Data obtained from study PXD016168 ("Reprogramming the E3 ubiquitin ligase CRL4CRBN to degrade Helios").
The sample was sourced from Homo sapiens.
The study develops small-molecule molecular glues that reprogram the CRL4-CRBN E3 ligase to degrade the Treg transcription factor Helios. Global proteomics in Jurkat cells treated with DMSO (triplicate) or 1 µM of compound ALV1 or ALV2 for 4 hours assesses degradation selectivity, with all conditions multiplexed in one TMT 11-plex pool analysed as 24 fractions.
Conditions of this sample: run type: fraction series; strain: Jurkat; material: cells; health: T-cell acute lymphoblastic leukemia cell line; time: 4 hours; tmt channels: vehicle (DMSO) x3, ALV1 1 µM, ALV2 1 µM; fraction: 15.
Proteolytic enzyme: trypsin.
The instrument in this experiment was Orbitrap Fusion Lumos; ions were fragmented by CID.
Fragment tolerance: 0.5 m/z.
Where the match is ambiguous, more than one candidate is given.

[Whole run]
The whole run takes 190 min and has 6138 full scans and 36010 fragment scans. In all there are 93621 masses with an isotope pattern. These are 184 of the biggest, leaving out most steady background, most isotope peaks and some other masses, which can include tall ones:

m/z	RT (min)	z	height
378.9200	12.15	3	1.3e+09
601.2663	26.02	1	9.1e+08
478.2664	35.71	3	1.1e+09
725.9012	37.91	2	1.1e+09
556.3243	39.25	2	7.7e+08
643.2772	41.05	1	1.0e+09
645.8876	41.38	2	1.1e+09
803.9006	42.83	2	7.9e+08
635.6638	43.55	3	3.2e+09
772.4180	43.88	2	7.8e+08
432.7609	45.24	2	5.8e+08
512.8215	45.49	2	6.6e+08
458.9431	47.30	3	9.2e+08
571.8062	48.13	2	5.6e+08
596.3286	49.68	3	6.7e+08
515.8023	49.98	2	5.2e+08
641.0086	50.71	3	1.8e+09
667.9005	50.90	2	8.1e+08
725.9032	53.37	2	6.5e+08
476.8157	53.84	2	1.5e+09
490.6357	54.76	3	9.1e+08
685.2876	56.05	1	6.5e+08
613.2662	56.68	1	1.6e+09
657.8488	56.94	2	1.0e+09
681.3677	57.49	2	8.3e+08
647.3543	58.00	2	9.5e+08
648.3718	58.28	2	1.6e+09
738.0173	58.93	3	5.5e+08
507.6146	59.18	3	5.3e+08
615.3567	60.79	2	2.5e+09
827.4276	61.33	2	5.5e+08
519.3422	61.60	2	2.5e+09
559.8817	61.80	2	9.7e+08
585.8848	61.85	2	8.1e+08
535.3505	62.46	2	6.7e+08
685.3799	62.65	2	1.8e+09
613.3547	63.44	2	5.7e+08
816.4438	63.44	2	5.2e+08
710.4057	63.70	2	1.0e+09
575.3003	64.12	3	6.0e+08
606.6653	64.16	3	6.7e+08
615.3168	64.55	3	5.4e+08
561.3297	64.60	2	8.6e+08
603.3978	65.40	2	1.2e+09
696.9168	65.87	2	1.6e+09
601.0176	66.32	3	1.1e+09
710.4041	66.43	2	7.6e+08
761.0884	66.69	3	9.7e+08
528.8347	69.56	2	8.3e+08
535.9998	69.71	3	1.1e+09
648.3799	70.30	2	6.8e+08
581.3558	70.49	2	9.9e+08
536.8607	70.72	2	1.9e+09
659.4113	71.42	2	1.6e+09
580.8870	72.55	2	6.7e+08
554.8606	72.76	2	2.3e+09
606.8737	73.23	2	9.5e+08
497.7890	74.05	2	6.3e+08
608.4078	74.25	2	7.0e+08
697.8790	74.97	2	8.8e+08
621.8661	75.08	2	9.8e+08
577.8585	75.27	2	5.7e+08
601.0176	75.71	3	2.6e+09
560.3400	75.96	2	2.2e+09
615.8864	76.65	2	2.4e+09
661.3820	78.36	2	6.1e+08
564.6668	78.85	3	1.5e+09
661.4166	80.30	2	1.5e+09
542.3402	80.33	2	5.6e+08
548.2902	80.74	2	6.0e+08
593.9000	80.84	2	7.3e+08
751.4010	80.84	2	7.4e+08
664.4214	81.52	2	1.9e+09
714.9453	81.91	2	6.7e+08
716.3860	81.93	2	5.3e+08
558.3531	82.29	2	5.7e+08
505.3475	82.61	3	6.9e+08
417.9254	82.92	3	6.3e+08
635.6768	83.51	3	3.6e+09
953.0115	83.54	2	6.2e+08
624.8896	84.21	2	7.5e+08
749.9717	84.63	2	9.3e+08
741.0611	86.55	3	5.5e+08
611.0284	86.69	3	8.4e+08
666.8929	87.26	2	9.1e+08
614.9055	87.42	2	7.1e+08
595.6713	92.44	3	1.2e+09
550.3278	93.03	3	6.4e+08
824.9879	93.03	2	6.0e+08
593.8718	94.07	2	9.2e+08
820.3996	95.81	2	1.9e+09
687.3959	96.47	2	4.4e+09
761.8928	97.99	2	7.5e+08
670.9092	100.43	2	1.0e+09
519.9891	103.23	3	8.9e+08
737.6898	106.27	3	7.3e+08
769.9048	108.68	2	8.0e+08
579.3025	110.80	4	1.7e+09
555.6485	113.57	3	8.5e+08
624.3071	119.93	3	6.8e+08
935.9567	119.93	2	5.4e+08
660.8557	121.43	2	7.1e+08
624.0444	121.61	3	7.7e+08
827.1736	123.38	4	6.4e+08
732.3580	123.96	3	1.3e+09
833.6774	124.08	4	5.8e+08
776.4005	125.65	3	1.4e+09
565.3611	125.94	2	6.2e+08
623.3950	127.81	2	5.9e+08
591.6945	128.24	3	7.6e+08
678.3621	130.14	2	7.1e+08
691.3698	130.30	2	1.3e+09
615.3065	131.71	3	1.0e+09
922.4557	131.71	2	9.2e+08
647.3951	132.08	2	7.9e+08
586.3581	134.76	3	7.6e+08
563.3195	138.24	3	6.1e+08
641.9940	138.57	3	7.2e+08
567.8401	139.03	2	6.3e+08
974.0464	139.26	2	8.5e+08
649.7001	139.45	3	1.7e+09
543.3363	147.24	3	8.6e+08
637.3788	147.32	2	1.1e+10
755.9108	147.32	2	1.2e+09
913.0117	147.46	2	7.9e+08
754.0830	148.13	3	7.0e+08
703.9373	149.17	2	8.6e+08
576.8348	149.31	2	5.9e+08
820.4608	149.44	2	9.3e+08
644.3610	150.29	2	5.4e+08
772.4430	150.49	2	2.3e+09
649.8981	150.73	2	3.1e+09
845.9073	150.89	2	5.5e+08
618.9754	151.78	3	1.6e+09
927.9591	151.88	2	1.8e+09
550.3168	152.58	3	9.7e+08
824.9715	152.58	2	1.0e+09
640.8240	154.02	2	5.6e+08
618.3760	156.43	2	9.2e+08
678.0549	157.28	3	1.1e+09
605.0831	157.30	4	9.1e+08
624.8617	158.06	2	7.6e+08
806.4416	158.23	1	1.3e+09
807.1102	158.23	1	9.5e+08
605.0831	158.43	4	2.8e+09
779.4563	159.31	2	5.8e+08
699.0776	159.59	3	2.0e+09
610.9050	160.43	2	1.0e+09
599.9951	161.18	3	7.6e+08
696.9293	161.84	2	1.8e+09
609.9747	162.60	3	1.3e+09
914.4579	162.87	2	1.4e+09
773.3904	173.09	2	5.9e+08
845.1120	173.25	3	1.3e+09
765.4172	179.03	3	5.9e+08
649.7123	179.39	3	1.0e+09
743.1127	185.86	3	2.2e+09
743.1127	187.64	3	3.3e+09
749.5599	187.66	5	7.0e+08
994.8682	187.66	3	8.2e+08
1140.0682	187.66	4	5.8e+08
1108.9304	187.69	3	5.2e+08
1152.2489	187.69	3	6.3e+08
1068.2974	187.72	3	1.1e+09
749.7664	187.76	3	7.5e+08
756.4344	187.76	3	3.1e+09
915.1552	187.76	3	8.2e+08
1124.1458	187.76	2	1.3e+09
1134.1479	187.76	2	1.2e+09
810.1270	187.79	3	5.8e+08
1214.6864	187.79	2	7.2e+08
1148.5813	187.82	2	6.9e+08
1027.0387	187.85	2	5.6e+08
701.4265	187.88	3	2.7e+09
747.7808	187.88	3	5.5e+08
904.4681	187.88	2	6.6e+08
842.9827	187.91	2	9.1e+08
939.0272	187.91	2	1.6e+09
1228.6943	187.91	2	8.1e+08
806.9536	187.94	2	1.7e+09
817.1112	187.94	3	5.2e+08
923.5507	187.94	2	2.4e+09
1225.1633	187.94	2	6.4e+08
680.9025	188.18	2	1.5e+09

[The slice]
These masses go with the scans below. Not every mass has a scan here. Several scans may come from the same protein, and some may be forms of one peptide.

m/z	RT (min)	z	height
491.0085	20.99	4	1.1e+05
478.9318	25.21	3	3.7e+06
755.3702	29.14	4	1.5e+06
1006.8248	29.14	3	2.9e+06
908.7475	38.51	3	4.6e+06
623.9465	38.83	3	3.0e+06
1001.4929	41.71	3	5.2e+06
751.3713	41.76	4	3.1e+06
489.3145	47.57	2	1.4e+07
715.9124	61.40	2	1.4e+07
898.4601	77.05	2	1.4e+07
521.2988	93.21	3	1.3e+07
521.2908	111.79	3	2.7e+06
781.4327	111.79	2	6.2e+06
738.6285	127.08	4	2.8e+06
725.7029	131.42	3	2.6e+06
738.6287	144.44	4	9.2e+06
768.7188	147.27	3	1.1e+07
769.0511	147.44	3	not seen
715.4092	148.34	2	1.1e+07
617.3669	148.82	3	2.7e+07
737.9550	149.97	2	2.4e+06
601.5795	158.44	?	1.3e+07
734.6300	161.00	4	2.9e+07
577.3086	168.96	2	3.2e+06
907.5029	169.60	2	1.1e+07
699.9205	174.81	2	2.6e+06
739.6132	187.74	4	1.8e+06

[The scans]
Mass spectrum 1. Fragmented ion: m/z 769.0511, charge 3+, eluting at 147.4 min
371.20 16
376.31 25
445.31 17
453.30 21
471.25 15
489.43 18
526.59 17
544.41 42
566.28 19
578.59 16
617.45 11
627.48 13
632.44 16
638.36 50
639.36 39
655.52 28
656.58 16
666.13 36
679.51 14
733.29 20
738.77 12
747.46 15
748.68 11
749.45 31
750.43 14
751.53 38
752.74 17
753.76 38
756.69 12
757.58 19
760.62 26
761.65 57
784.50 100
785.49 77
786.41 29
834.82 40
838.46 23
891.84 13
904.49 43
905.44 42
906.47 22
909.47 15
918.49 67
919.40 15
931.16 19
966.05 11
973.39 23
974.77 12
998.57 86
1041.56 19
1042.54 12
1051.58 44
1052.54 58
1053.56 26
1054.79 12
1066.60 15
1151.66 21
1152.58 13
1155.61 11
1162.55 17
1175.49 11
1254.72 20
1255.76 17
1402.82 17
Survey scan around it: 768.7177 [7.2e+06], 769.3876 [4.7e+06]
Match: [+229.1629]-Q[+0.9840]SPLEPC[+57.0215]LVFHEGGYWR
Probability correct: 20%
Runners-up: [+229.1629]-QSPLEPC[+57.0215]LVFHEGGYWR selected as M+1 (confidence 10%)
Protein: tRNA (uracil-5-)-methyltransferase homolog B (TRMT2B, Q96GJ1), if the peptide is right
Peak identities (first sequence):
y8^2	526.59
b8^2	578.59
y10^2	632.44
y5	638.36
b12^2	834.82
b14^2	891.84
y7	904.49
b15^2	973.39
y8	1051.58
b8	1155.61
b9	1254.72
b9 M+1	1255.76

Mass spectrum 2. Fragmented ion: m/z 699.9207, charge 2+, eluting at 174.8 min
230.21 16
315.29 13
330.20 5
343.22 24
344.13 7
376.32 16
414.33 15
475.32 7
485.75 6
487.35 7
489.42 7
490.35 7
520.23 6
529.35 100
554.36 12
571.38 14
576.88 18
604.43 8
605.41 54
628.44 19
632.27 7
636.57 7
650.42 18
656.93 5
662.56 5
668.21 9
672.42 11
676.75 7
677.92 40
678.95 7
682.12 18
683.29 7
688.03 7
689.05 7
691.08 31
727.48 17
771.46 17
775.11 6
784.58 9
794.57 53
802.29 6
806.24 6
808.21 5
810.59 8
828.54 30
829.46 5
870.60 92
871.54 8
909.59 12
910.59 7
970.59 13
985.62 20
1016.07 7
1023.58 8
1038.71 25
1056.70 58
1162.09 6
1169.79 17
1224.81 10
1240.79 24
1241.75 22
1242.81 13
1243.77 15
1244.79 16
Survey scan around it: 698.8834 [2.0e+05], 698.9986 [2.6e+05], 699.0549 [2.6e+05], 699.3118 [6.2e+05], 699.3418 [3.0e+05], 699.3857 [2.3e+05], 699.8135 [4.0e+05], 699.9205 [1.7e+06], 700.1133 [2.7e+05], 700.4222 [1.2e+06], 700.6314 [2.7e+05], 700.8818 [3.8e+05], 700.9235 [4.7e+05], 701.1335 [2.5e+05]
Match: [+229.1629]-LADVVTPLWR
Probability correct: 99%
Protein: tRNA (uracil-5-)-methyltransferase homolog B (TRMT2B, Q96GJ1)
Peak identities:
a1	315.29
b1 or y2-H2O	343.22
b2	414.33
b3	529.35
y4-NH3	554.36
y4	571.38
b4	628.44
y5	672.42
prec-H2O^2	691.08
b5	727.48
y6	771.46
b6-H2O	810.59
b6	828.54
b6 M+1	829.46
y7	870.60
y7 M+1	871.54
y8	985.62
b8	1038.71
y9	1056.70
b9	1224.81

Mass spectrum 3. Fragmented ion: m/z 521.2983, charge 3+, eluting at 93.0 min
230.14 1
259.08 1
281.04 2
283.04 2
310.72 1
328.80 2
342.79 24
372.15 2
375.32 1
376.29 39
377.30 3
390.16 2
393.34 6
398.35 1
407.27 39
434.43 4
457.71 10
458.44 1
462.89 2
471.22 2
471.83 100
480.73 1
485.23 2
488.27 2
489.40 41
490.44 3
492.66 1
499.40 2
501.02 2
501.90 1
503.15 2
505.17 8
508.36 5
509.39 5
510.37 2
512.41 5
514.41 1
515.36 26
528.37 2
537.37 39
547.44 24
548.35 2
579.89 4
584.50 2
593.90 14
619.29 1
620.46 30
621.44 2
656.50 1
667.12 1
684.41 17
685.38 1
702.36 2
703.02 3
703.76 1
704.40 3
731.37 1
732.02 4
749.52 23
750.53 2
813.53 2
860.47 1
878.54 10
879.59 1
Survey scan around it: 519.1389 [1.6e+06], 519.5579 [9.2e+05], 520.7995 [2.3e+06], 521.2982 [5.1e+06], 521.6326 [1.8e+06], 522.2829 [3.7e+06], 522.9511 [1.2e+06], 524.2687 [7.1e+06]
Match: [+229.1629]-FGIHEEMLK[+229.1629]
Probability correct: 99%
Protein: Protein arginine N-methyltransferase 1 (PRMT1, Q99873) (or a close relative)
Peak identities:
b4^2	342.79
y1	376.29
b5^2	407.27
b2	434.43
b6-H2O^2	462.89
b6^2	471.83
y2	489.40
y2 M+1	490.44
y6^2	508.36
prec-H2O^3	515.36
b7^2	537.37
b3	547.44
b3 M+1	548.35
y3	620.46
y3 M+1	621.44
b4	684.41
b4 M+1	685.38
y4	749.52
y4 M+1	750.53
y5	878.54
y5 M+1	879.59

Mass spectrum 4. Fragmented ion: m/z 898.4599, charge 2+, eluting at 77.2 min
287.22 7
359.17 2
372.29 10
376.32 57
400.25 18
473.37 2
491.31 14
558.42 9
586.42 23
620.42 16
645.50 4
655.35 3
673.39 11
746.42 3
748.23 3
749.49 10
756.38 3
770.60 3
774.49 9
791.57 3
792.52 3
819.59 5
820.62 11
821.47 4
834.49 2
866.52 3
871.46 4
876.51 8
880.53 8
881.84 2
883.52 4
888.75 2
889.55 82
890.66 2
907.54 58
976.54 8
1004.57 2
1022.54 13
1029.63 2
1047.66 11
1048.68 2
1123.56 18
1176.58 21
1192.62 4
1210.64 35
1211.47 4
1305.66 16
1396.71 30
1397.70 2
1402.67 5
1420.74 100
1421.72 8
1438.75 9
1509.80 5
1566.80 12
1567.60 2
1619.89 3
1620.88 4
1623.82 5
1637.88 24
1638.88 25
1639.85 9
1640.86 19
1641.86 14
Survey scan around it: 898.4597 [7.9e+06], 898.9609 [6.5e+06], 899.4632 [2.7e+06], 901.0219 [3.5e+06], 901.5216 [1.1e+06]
Match: [+229.1629]-GLWSTDSAEEDK[+229.1629]
Probability correct: 99%
Protein: M-phase phosphoprotein 8 (MPHOSPH8, Q99549)
Peak identities:
b1	287.22
a2	372.29
y1	376.32
b2	400.25
y2-H2O	473.37
y2	491.31
a3	558.42
b3	586.42
y3	620.42
a4	645.50
b4-H2O	655.35
b4	673.39
y4	749.49
b5-H2O	756.38
b5	774.49
y5	820.62
y5 M+1	821.47
b6-H2O	871.46
y6	907.54
b7	976.54
y7-H2O	1004.57
y7	1022.54
b8-H2O	1029.63
b8	1047.66
b8 M+1	1048.68
y8	1123.56
b9	1176.58
y9-H2O	1192.62
y9	1210.64
y9 M+1	1211.47
b10	1305.66
y10	1396.71
y10 M+1	1397.70
b11-H2O	1402.67
b11	1420.74
b11 M+1	1421.72
y11	1509.80

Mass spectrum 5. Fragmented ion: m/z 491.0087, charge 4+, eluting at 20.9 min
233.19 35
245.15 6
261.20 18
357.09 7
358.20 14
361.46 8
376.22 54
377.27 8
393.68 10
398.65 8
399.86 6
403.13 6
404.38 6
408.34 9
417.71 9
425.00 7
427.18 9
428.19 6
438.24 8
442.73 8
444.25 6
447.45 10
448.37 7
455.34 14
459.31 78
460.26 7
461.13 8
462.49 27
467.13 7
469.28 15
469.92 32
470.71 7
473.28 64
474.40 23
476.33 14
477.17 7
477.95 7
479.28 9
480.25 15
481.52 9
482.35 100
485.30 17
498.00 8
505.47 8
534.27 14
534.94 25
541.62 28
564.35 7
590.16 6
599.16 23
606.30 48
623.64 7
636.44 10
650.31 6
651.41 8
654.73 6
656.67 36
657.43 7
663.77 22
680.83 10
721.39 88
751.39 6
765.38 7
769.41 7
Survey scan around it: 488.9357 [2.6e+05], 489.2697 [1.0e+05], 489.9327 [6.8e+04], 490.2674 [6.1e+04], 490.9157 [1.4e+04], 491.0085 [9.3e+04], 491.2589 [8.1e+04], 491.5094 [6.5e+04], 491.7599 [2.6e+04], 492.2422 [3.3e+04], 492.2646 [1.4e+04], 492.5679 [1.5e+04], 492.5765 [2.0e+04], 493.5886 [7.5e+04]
Match: unidentified

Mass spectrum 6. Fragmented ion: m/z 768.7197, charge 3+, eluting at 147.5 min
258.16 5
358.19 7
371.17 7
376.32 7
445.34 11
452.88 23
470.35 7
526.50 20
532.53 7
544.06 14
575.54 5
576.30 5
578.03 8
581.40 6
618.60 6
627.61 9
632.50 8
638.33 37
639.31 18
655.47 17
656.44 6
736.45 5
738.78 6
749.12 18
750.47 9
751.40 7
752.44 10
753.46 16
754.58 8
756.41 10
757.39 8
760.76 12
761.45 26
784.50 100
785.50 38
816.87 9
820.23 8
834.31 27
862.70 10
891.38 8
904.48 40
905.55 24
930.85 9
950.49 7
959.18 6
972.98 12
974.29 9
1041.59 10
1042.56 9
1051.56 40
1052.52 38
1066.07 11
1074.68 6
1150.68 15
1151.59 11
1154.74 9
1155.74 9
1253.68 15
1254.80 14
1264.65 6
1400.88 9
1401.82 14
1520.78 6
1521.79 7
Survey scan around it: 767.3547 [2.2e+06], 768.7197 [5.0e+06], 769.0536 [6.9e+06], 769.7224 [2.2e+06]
Match: [+229.1629]-QSPLEPC[+57.0215]LVFHEGGYWR
Probability correct: 99%
Protein: tRNA (uracil-5-)-methyltransferase homolog B (TRMT2B, Q96GJ1)
Peak identities:
b1	358.19
b2	445.34
y7^2	452.88
y8^2	526.50
b8^2	578.03
y4	581.40
b9-H2O^2	618.60
b9^2	627.61
y10^2	632.50
y5	638.33
y5 M+1	639.31
b4	655.47
b4 M+1	656.44
y6-NH3	750.47
b5	784.50
b5 M+1	785.50
b12^2	834.31
b13^2	862.70
y7	904.48
y7 M+1	905.55
y15^2	930.85
y16^2	974.29
b7	1041.59
y8	1051.56
y9	1150.68
y9 M+1	1151.59
b8	1154.74
b9	1253.68
b9 M+1	1254.80
b10	1400.88
y12	1520.78

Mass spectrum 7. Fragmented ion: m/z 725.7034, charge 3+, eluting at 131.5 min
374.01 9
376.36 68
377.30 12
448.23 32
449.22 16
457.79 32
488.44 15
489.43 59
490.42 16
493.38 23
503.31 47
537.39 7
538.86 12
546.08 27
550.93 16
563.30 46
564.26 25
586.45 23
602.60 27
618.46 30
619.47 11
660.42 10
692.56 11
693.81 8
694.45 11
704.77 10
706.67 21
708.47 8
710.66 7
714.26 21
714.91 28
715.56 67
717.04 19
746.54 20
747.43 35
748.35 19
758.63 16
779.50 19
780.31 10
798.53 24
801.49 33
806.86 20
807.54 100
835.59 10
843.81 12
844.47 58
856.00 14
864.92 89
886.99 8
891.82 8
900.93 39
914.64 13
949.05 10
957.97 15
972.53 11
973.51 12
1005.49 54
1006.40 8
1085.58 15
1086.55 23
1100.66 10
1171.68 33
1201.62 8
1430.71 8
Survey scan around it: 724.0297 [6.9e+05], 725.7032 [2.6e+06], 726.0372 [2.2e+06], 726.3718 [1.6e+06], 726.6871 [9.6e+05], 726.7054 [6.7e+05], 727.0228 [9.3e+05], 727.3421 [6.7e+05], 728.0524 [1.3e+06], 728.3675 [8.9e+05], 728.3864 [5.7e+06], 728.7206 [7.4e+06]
Match: NFWDPSPQLDTQQEIK[+229.1629]
Probability correct: 99%
Protein: WD repeat-containing protein 41 (WDR41, Q9HAD4)
Peak identities:
y4^2	374.01
y1	376.36
y1 M+1	377.30
b3	448.23
y6^2	488.44
y2	489.43
y2 M+1	490.42
y7^2	546.08
b4	563.30
y8^2	602.60
y3	618.46
y3 M+1	619.47
b5	660.42
y10^2	714.91
y4	746.54
b6	747.43
b6 M+1	748.35
y11^2	758.63
b13^2	779.50
y12^2	806.86
b14^2	843.81
b7	844.47
y13^2	864.92
y14^2	957.97
b8	972.53
b9	1085.58

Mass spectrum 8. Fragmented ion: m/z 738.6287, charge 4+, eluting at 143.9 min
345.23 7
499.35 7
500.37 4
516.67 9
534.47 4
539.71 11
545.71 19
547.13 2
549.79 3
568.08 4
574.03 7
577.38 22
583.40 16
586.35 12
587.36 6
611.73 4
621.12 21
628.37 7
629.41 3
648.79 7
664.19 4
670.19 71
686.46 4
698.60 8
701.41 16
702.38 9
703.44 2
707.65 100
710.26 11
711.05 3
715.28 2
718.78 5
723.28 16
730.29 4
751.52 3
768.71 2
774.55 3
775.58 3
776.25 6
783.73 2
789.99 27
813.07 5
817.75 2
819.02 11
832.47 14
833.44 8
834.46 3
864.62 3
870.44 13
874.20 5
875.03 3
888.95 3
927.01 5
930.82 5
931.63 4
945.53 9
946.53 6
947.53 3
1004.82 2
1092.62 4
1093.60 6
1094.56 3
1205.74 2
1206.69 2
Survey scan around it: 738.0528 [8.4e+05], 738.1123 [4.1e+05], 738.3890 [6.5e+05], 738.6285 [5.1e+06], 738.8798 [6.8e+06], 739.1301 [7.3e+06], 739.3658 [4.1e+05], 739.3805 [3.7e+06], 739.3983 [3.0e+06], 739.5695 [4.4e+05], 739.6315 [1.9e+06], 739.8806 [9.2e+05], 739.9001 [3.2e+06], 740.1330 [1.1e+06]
Match: [+229.1629]-DPGEARPDITHQSLLM[+15.9949]LMDSPLNR
Probability correct: 98%
Protein: Ribosomal RNA small subunit methyltransferase NEP1 (EMG1, Q92979)
Peak identities:
b1	345.23
b12^3	516.67
b13^3	545.71
b14^3	583.40
y5	586.35
y5 M+1	587.36
b4	628.37
b4 M+1	629.41
y6	701.41
b17^3	707.65
b11^2	710.26
y7	832.47
y7 M+1	833.44
b14^2	874.20
y8	945.53
y8 M+1	946.53
y9	1092.62
y10	1205.74

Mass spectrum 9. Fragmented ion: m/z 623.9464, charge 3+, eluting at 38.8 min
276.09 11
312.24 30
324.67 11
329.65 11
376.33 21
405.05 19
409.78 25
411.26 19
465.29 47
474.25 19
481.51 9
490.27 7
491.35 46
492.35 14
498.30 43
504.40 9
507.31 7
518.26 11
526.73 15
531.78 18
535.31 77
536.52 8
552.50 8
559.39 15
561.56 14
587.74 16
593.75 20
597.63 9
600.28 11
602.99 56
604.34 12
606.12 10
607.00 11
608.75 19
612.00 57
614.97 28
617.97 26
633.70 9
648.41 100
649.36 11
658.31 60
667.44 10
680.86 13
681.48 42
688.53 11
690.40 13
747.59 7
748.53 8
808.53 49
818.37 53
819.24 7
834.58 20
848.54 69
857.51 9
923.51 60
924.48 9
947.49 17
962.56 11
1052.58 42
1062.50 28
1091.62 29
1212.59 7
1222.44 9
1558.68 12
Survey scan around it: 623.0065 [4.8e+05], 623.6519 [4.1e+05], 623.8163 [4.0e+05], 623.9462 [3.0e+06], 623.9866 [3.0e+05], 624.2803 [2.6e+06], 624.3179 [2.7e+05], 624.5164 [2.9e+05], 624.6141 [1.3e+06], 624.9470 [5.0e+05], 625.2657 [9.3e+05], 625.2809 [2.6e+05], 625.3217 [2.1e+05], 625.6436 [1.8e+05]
Match: [+229.1629]-GTFLC[+57.0215]DEC[+57.0215]C[+57.0215]SVHR
Probability correct: 99%
Protein: ARF GTPase-activating protein GIT2 (GIT2, Q14161)
Peak identities:
y2	312.24
y5^2	329.65
y6^2	409.78
y3	411.26
y7-H2O^2	465.29
y7^2	474.25
y4	498.30
a3	507.31
b7^2	526.73
y8^2	531.78
b3	535.31
b8^2	607.00
y9^2	612.00
prec-H2O^3	617.97
b4	648.41
b4 M+1	649.36
y5	658.31
b5	808.53
y6	818.37
y6 M+1	819.24
b12^2	848.54
b6	923.51
b6 M+1	924.48
y7	947.49
b7	1052.58
y8	1062.50
b8	1212.59
y9	1222.44
b11	1558.68

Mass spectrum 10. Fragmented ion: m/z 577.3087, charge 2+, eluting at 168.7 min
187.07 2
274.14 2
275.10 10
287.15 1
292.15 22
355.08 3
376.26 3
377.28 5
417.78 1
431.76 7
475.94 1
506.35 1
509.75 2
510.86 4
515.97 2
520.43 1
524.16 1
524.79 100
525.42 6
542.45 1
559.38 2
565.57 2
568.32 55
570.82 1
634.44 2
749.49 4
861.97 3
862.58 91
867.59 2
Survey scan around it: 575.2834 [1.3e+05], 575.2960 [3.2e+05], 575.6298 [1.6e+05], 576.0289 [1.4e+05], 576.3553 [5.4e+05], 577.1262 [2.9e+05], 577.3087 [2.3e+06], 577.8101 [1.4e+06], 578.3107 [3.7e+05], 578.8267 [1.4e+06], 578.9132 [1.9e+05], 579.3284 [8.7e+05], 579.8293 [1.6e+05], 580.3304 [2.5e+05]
Match: [+229.1629]-YLQDIWS
Probability correct: 98%
Protein: Methionine synthase reductase (MTRR, Q9UBK8)
Peak identities:
y2-NH3	275.10
y2	292.15
b2	506.35
prec-H2O^2	568.32
b3	634.44
b4	749.49
b5	862.58

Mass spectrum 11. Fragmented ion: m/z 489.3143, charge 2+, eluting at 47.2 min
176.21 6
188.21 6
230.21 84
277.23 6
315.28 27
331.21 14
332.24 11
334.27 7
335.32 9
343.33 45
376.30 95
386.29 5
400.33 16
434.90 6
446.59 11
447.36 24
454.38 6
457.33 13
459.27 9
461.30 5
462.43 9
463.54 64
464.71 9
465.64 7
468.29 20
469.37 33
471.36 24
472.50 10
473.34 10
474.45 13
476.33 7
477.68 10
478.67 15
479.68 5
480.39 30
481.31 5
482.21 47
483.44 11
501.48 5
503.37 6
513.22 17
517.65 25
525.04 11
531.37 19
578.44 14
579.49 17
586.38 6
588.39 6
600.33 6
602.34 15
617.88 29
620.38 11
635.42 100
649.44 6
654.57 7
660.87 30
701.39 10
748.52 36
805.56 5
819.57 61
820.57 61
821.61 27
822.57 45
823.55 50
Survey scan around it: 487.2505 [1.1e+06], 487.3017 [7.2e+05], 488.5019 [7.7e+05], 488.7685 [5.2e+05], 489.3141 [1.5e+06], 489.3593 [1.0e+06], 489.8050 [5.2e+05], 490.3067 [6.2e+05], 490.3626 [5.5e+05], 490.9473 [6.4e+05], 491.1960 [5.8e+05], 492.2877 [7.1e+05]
Match: no confident match

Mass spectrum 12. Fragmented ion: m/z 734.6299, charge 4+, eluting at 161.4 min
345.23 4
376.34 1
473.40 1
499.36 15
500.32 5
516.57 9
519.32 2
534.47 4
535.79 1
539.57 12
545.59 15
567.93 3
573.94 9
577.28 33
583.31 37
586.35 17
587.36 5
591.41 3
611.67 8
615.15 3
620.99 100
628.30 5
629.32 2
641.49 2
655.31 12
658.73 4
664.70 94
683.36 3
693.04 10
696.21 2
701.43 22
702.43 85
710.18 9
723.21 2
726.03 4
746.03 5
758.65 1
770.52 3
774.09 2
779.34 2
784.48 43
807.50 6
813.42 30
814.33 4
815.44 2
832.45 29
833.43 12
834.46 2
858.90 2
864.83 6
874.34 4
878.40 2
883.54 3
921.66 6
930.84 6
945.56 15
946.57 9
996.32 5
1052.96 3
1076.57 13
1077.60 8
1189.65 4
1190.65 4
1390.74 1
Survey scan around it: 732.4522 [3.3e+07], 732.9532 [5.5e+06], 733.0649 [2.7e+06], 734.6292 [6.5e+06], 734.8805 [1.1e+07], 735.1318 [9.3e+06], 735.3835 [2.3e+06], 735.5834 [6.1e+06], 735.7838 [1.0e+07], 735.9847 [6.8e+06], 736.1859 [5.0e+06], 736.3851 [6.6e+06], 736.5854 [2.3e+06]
Compared with scan 8, the neutral mass is about 16.00 Da lighter. The peaks in common include that scan's b11^2, b12^3, b13^3, b14^3, y5, y6, y7 and y8. Shifted by that mass, divided by the ion's charge: that scan's b17^3 to 702.43, y9 to 1076.57, y10 to 1189.65.
Match: [+229.1629]-DPGEARPDITHQSLLMLMDSPLNR
Probability correct: 99%
Protein: Ribosomal RNA small subunit methyltransferase NEP1 (EMG1, Q92979)
Peak identities:
b1	345.23
y4 or b3	499.36
b12^3	516.57
b8^2	534.47
b13^3	545.59
b14^3	583.31
y5	586.35
y5 M+1	587.36
b15^3	620.99
b4	628.30
b4 M+1	629.32
b10^2	641.49
b16^3	664.70
y6-H2O	683.36
y6	701.43
b17^3	702.43
b11^2	710.18
b12^2	774.09
b19^3	784.48
y21^3 or b20^3	813.42
y7	832.45
y7 M+1	833.43
y15^2	878.40
b15-H2O^2	921.66
b15^2	930.84
y8	945.56
y8 M+1	946.57
b16^2	996.32
y9	1076.57
y9 M+1	1077.60
y10	1189.65

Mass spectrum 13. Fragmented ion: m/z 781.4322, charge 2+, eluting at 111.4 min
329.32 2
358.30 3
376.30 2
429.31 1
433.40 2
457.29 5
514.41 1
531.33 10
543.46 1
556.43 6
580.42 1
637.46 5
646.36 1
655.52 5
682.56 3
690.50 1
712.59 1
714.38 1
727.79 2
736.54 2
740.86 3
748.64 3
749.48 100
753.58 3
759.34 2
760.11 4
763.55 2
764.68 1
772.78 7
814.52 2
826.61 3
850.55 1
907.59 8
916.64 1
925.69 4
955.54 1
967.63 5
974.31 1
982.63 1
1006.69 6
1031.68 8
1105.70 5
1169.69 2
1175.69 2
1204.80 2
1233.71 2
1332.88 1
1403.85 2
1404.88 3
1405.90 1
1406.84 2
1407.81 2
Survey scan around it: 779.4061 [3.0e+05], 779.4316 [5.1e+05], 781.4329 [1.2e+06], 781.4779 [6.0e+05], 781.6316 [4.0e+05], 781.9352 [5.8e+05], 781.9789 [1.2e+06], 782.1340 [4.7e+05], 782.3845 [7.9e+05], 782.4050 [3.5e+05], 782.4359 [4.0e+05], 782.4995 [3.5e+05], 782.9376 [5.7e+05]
Match: [+229.1629]-VTLM[+15.9949]LLDQNNR
Probability correct: 90%
Protein: TNF receptor-associated factor 2 (TRAF2, Q12933)
Peak identities:
y4	531.33
y6	759.34
b7	1031.68
y10	1233.71

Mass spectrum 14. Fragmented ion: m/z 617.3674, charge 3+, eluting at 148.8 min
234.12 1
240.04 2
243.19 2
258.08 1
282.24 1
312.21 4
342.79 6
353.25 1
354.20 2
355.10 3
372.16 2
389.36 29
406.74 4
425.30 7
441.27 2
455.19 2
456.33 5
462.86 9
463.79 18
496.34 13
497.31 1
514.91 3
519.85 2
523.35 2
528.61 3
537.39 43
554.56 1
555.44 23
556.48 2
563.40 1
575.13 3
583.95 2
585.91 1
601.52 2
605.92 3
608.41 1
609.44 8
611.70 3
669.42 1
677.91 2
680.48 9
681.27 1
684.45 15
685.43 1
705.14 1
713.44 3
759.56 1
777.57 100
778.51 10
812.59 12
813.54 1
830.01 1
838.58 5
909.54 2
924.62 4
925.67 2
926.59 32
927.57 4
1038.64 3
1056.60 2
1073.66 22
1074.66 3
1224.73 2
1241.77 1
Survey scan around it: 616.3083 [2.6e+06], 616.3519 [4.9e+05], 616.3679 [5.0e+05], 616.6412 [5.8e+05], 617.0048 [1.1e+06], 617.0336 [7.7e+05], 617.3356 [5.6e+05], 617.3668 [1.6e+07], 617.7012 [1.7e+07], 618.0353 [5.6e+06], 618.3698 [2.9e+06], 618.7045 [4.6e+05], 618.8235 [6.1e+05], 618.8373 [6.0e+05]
Match: [+229.1629]-LLVEQNFPAIAIHR
Probability correct: 99%
Protein: Spliceosome RNA helicase DDX39B (DDX39B, Q13838) (or a close relative)
Peak identities:
y2	312.21
y7^2	389.36
y3	425.30
b2	456.33
y8^2	462.86
b6^2	463.79
y4	496.34
y4 M+1	497.31
y9^2	519.85
b7^2	537.39
b3	555.44
b3 M+1	556.48
y10^2	583.95
y5	609.44
y6	680.48
b4	684.45
b4 M+1	685.43
b11^2	713.44
y7	777.57
y7 M+1	778.51
b5	812.59
b5 M+1	813.54
b13^2	838.58
b6-NH3	909.54
y8	924.62
y8 M+1	925.67
b6	926.59
b6 M+1	927.57
y9	1038.64
b7	1073.66
b7 M+1	1074.66
b9-NH3	1224.73
b9	1241.77

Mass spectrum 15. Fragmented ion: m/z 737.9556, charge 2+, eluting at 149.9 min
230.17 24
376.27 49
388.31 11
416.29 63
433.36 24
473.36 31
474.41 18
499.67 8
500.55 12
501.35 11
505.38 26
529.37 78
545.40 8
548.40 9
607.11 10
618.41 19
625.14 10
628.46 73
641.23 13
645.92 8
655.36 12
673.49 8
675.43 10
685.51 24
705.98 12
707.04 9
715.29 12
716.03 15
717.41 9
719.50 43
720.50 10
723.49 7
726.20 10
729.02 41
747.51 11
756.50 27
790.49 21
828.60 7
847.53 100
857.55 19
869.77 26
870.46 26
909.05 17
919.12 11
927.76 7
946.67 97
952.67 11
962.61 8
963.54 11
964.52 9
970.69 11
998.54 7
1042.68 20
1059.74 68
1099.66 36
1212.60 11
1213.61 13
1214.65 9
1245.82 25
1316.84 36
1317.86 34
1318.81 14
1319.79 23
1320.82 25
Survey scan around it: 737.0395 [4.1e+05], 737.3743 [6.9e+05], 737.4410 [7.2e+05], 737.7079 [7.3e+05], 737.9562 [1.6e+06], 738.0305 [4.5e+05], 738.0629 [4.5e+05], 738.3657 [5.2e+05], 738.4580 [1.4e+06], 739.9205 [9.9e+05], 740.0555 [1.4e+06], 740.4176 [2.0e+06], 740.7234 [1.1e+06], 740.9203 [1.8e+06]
Match: [+229.1629]-WIVGATLEK[+229.1629]
Probability correct: 99%
Protein: Mitochondrial import receptor subunit TOM40 homolog (TOMM40, O96008)
Peak identities:
y1	376.27
a1	388.31
b1	416.29
y2	505.38
b2	529.37
y3	618.41
b3	628.46
b4	685.51
y4	719.50
y4 M+1	720.50
prec-H2O^2	729.02
b5	756.50
y5	790.49
y6	847.53
b6	857.55
y7	946.67
b7-H2O	952.67
b7	970.69
y8-NH3	1042.68
y8	1059.74
b8	1099.66

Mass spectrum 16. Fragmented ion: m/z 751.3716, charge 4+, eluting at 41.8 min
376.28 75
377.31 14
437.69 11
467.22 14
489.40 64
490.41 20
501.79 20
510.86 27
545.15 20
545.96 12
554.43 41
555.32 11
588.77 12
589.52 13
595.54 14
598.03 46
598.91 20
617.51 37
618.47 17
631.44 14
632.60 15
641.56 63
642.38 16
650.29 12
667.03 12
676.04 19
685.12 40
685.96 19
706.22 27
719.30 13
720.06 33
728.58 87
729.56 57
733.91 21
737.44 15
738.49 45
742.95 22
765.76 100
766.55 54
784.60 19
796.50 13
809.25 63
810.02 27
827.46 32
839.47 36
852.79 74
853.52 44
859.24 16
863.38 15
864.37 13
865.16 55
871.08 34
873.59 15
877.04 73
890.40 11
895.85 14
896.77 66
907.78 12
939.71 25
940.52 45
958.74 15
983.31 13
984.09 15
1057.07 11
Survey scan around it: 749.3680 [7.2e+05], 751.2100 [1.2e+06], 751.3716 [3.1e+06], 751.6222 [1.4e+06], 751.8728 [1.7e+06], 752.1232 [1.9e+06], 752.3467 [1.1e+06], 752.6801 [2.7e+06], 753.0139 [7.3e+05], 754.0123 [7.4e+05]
Match: [+229.1629]-MAEESSSSSSSSSPTAATSQQQQLK[+229.1629]
Probability correct: 99%
Protein: Cullin-4B (CUL4B, Q13620)
Peak identities:
y1	376.28
y1 M+1	377.31
y2	489.40
y2 M+1	490.41
y8^2	595.54
y3	617.51
y3 M+1	618.47
b13^2	737.44
y12^2	765.76
y13^2	809.25
b15-H2O^2	827.46
y14^2	852.79
y5	873.59
b17^2	907.78
y16^2	939.71
y17^2	983.31

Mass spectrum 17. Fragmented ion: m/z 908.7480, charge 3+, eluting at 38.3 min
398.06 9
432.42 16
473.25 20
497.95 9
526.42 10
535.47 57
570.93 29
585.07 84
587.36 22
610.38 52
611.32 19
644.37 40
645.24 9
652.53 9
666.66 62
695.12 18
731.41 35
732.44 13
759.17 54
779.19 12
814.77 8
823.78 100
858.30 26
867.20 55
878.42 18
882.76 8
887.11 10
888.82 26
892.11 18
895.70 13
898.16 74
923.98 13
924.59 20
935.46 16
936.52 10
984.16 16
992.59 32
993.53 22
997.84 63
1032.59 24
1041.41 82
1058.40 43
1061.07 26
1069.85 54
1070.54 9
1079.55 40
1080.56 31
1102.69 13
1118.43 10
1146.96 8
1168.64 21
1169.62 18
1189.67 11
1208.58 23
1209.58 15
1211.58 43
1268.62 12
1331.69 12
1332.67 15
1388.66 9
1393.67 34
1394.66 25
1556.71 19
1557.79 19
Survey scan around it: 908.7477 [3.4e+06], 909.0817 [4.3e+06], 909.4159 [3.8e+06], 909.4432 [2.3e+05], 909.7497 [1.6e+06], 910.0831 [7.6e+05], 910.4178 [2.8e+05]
Match: no reliable match

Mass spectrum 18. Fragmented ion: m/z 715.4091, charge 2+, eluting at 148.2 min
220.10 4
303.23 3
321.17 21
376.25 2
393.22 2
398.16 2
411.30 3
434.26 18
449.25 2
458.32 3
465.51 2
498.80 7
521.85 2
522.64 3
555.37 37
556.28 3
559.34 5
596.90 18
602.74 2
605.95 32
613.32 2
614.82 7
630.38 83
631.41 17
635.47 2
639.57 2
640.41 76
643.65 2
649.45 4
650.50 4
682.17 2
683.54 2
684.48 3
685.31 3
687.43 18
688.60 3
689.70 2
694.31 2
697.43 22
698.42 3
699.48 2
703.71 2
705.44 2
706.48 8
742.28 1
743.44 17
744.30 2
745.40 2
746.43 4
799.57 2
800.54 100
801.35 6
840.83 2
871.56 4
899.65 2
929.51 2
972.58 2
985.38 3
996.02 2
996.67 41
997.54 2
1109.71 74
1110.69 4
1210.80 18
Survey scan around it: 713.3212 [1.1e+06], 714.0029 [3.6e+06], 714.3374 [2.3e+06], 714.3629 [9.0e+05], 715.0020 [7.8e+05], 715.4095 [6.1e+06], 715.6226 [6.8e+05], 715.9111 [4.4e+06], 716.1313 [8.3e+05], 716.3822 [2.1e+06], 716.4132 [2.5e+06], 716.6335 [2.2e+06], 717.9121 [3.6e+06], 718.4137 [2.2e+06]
Match: [+229.1629]-DLTQLPVITSN
Probability correct: 99%
Protein: Protein transport protein Sec24B (SEC24B, O95487)
Peak identities:
y2	220.10
y3-H2O	303.23
y3	321.17
y4	434.26
b2	458.32
b3	559.34
y6-NH3	613.32
y6	630.38
y6 M+1	631.41
b4	687.43
b4 M+1	688.60
prec-H2O^2	706.48
y7	743.44
y7 M+1	744.30
b5	800.54
b5 M+1	801.35
y8	871.56
y9	972.58
b7	996.67
b7 M+1	997.54
b8	1109.71
b8 M+1	1110.69
b9	1210.80

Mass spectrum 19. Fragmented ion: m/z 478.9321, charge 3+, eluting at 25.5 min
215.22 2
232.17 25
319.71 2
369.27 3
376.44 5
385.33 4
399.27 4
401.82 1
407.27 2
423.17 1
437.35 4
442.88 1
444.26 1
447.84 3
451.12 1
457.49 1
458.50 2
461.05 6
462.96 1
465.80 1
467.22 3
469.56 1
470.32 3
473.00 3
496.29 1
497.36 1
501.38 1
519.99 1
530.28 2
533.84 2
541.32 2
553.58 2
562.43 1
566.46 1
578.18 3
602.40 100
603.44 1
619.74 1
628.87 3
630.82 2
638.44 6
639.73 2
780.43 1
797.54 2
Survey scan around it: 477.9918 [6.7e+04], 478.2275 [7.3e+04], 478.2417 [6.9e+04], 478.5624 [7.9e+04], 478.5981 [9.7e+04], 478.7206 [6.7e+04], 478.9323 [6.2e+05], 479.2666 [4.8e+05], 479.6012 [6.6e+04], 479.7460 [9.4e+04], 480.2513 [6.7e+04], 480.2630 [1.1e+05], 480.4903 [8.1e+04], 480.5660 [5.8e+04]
Match: [+229.1629]-RQPWPPPDGR
Probability correct: 99%
Protein: Nucleolar protein 9 (NOP9, Q86U38)
Peak identities:
y2	232.17
b4^2	399.27
b5^2	447.84
y5	541.32
b8^2	602.40
y6	638.44

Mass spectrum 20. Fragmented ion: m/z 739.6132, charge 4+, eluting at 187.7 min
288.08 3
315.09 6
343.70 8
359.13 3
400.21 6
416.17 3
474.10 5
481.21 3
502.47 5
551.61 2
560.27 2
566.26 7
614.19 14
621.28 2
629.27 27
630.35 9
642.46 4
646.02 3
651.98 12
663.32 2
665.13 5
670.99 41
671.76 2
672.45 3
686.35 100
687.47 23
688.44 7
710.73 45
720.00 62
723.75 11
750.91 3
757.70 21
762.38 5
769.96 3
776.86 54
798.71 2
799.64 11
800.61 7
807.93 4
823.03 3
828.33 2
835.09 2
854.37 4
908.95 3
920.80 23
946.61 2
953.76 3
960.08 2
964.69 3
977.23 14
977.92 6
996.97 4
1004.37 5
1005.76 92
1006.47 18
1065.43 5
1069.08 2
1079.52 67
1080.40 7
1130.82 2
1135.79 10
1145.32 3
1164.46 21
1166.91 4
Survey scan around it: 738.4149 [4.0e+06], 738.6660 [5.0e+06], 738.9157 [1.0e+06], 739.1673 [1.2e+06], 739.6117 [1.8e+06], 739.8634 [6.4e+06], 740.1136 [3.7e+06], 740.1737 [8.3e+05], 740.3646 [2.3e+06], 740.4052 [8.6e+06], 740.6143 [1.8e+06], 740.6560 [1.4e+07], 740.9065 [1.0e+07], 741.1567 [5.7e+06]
Match: [+229.1629]-YSHDFNFHINYGDLGFLGPEDLR
Probability correct: 85%
Protein: Hypoxia up-regulated protein 1 (HYOU1, Q9Y4L1)
Peak identities:
y2	288.08
y6^2	343.70
b13^3	614.19
y5	629.27
y5 M+1	630.35
b14^3	651.98
b15^3	670.99
y6	686.35
y6 M+1	687.47
b16^3	720.00
b17^3	757.70
b18^3	776.86
y7	799.64
y7 M+1	800.61
b13^2	920.80
y8	946.61
b14^2	977.23
b15^2	1005.76
b17^2	1135.79
b18^2	1164.46

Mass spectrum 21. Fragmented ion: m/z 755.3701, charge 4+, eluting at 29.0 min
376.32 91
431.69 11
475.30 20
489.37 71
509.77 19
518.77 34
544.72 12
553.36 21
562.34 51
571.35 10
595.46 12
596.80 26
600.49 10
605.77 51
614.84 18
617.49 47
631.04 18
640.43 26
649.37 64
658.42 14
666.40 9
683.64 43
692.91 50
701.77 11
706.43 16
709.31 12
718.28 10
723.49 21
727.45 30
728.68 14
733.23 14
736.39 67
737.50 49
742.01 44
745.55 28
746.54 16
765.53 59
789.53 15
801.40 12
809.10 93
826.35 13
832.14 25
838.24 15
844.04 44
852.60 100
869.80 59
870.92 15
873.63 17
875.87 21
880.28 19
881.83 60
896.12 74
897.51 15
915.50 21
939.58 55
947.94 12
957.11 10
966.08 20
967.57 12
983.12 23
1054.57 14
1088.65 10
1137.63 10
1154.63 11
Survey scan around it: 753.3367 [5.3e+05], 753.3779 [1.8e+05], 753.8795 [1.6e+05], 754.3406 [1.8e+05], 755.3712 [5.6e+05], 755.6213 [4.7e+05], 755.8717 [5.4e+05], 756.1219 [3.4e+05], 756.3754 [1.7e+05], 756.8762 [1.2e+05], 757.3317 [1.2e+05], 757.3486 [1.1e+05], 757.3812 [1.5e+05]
Against scan 16, the neutral mass is about 15.99 Da heavier. The peaks in common include that scan's y3, y5, y8^2, y12^2, y13^2, y14^2, y16^2 and y17^2. Moved by the same mass, divided by the ion's charge: scan 16's b17^2 to 915.50.
Match: [+229.1629]-M[+15.9949]AEESSSSSSSSSPTAATSQQQQLK[+229.1629]
Probability correct: 99%
Protein: Cullin-4B (CUL4B, Q13620)
Peak identities:
y1	376.32
y2	489.37
y8^2	595.46
y3-NH3	600.49
y3	617.49
y9^2	631.04
b12-H2O^2	692.91
b12^2	701.77
b4	706.43
y4-H2O	727.45
b13-H2O^2	736.39
y4 or b13^2	745.55
y12^2	765.53
y13^2	809.10
y14^2	852.60
y5	873.63
b6 or b16^2	880.28
y15^2	896.12
b17^2	915.50
y16^2	939.58
b18-H2O^2	957.11
b18^2	966.08
b7	967.57
y17^2	983.12
b8	1054.57
y7	1088.65
b21^2	1137.63

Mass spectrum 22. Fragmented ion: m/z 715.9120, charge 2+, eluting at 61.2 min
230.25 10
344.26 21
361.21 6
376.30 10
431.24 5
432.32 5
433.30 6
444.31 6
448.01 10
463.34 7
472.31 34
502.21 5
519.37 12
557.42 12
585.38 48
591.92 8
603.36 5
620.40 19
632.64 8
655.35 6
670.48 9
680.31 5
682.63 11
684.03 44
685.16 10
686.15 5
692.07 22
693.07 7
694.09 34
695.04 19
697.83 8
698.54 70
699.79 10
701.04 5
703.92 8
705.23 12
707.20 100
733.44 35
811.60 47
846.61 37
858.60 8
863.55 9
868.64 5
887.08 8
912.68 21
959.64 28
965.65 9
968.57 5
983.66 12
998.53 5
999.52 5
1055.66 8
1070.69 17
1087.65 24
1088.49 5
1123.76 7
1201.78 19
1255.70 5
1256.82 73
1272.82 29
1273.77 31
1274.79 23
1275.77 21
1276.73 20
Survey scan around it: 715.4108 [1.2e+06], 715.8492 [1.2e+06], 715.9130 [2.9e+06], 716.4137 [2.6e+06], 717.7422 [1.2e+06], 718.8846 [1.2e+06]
Match: [+229.1629]-NQLILTASADR
Probability correct: 99%
Protein: WD repeat-containing protein 41 (WDR41, Q9HAD4)
Peak identities:
b1	344.26
y3	361.21
y4-NH3	431.24
a2	444.31
b2	472.31
y5-NH3	502.21
y5	519.37
a3	557.42
b3	585.38
y6-NH3	603.36
y6	620.40
a4	670.48
b4	698.54
prec-H2O^2	707.20
y7	733.44
b5	811.60
y8	846.61
b6	912.68
y9	959.64
b7-H2O	965.65
b7	983.66
b8	1070.69
y10	1087.65
y10 M+1	1088.49
b9-H2O	1123.76
b10	1256.82

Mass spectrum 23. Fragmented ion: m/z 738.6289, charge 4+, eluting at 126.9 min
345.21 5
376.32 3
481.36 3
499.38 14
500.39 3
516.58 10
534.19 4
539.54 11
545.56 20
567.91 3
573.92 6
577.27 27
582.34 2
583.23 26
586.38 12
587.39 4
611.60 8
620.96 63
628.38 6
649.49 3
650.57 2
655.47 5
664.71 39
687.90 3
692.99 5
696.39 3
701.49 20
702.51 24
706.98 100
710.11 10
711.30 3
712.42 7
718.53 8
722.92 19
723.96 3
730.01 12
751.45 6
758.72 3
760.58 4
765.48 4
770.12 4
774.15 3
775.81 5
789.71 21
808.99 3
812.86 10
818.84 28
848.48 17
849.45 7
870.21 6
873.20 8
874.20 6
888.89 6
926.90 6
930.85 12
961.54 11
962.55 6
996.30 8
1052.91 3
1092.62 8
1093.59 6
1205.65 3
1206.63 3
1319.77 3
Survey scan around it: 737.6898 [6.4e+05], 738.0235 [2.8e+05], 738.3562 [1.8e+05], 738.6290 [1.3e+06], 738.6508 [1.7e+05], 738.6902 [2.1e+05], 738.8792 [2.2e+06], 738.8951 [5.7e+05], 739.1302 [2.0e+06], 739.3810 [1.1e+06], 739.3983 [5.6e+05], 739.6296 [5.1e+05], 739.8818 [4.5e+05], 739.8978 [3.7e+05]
Same precursor as scan 8, but 17 min earlier. A modification may sit on another residue here, which would move the fragments between the two sites. The peaks in common include scan 8's b11^2, b12^3, b13^3, b14^3, y5, y6, y9 and y10.
Match: [+229.1629]-DPGEARPDITHQSLLMLM[+15.9949]DSPLNR
Probability correct: 98%
Protein: Ribosomal RNA small subunit methyltransferase NEP1 (EMG1, Q92979)
Peak identities:
b1	345.21
y4 or b3	499.38
b12^3	516.58
b13^3	545.56
b14^3	583.23
y5	586.38
y5 M+1	587.39
b15^3	620.96
b4	628.38
b16^3	664.71
y6	701.49
b17^3	702.51
b11^2	710.11
b12^2	774.15
b19^3	789.71
y21^3 or b20^3	818.84
y7	848.48
y7 M+1	849.45
b15^2	930.85
y8	961.54
y8 M+1	962.55
b16^2	996.30
y9	1092.62
y9 M+1	1093.59
y10	1205.65
y10 M+1	1206.63

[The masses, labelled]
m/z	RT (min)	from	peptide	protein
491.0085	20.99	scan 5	no label	-
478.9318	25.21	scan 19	[+229.1629]-RQPWPPPDGR	NOP9
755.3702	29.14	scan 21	[+229.1629]-M[+15.9949]AEESSSSSSSSSPTAATSQQQQLK[+229.1629]	CUL4B
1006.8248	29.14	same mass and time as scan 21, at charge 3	[+229.1629]-M[+15.9949]AEESSSSSSSSSPTAATSQQQQLK[+229.1629]	CUL4B
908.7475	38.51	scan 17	no label	-
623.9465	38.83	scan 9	[+229.1629]-GTFLC[+57.0215]DEC[+57.0215]C[+57.0215]SVHR	GIT2
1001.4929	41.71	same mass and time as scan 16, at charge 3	[+229.1629]-MAEESSSSSSSSSPTAATSQQQQLK[+229.1629]	CUL4B
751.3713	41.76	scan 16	[+229.1629]-MAEESSSSSSSSSPTAATSQQQQLK[+229.1629]	CUL4B
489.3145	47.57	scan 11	no label	-
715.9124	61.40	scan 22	[+229.1629]-NQLILTASADR	WDR41
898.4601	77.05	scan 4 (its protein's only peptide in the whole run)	[+229.1629]-GLWSTDSAEEDK[+229.1629]	MPHOSPH8 (rests on one peptide)
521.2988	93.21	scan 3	[+229.1629]-FGIHEEMLK[+229.1629]	PRMT1 (or a close relative)
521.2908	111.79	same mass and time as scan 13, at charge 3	[+229.1629]-VTLM[+15.9949]LLDQNNR	TRAF2
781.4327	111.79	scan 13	[+229.1629]-VTLM[+15.9949]LLDQNNR	TRAF2
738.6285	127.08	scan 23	[+229.1629]-DPGEARPDITHQSLLMLM[+15.9949]DSPLNR	EMG1
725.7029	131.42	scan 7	NFWDPSPQLDTQQEIK[+229.1629]	WDR41
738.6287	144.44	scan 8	[+229.1629]-DPGEARPDITHQSLLM[+15.9949]LMDSPLNR	EMG1
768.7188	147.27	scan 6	[+229.1629]-QSPLEPC[+57.0215]LVFHEGGYWR	TRMT2B
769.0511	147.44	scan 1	[+229.1629]-Q[+0.9840]SPLEPC[+57.0215]LVFHEGGYWR (only a guess)	TRMT2B, if the peptide is right
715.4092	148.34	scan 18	[+229.1629]-DLTQLPVITSN	SEC24B
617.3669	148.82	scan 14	[+229.1629]-LLVEQNFPAIAIHR	DDX39B (or a close relative)
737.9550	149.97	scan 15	[+229.1629]-WIVGATLEK[+229.1629]	TOMM40
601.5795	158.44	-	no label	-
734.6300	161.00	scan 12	[+229.1629]-DPGEARPDITHQSLLMLMDSPLNR	EMG1
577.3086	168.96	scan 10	[+229.1629]-YLQDIWS	MTRR
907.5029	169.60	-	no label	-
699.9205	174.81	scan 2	[+229.1629]-LADVVTPLWR	TRMT2B
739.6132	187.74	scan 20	[+229.1629]-YSHDFNFHINYGDLGFLGPEDLR	HYOU1

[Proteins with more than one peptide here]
- Scans 2 and 6: 2 peptides of tRNA (uracil-5-)-methyltransferase homolog B (TRMT2B, Q96GJ1). These scans cover residues 84-93 and 211-227 of its 504 residues. Scan 1 may belong here too.
- Scans 7 and 22: 2 peptides of WD repeat-containing protein 41 (WDR41, Q9HAD4). These scans cover residues 103-113 and 261-276 of its 459 residues.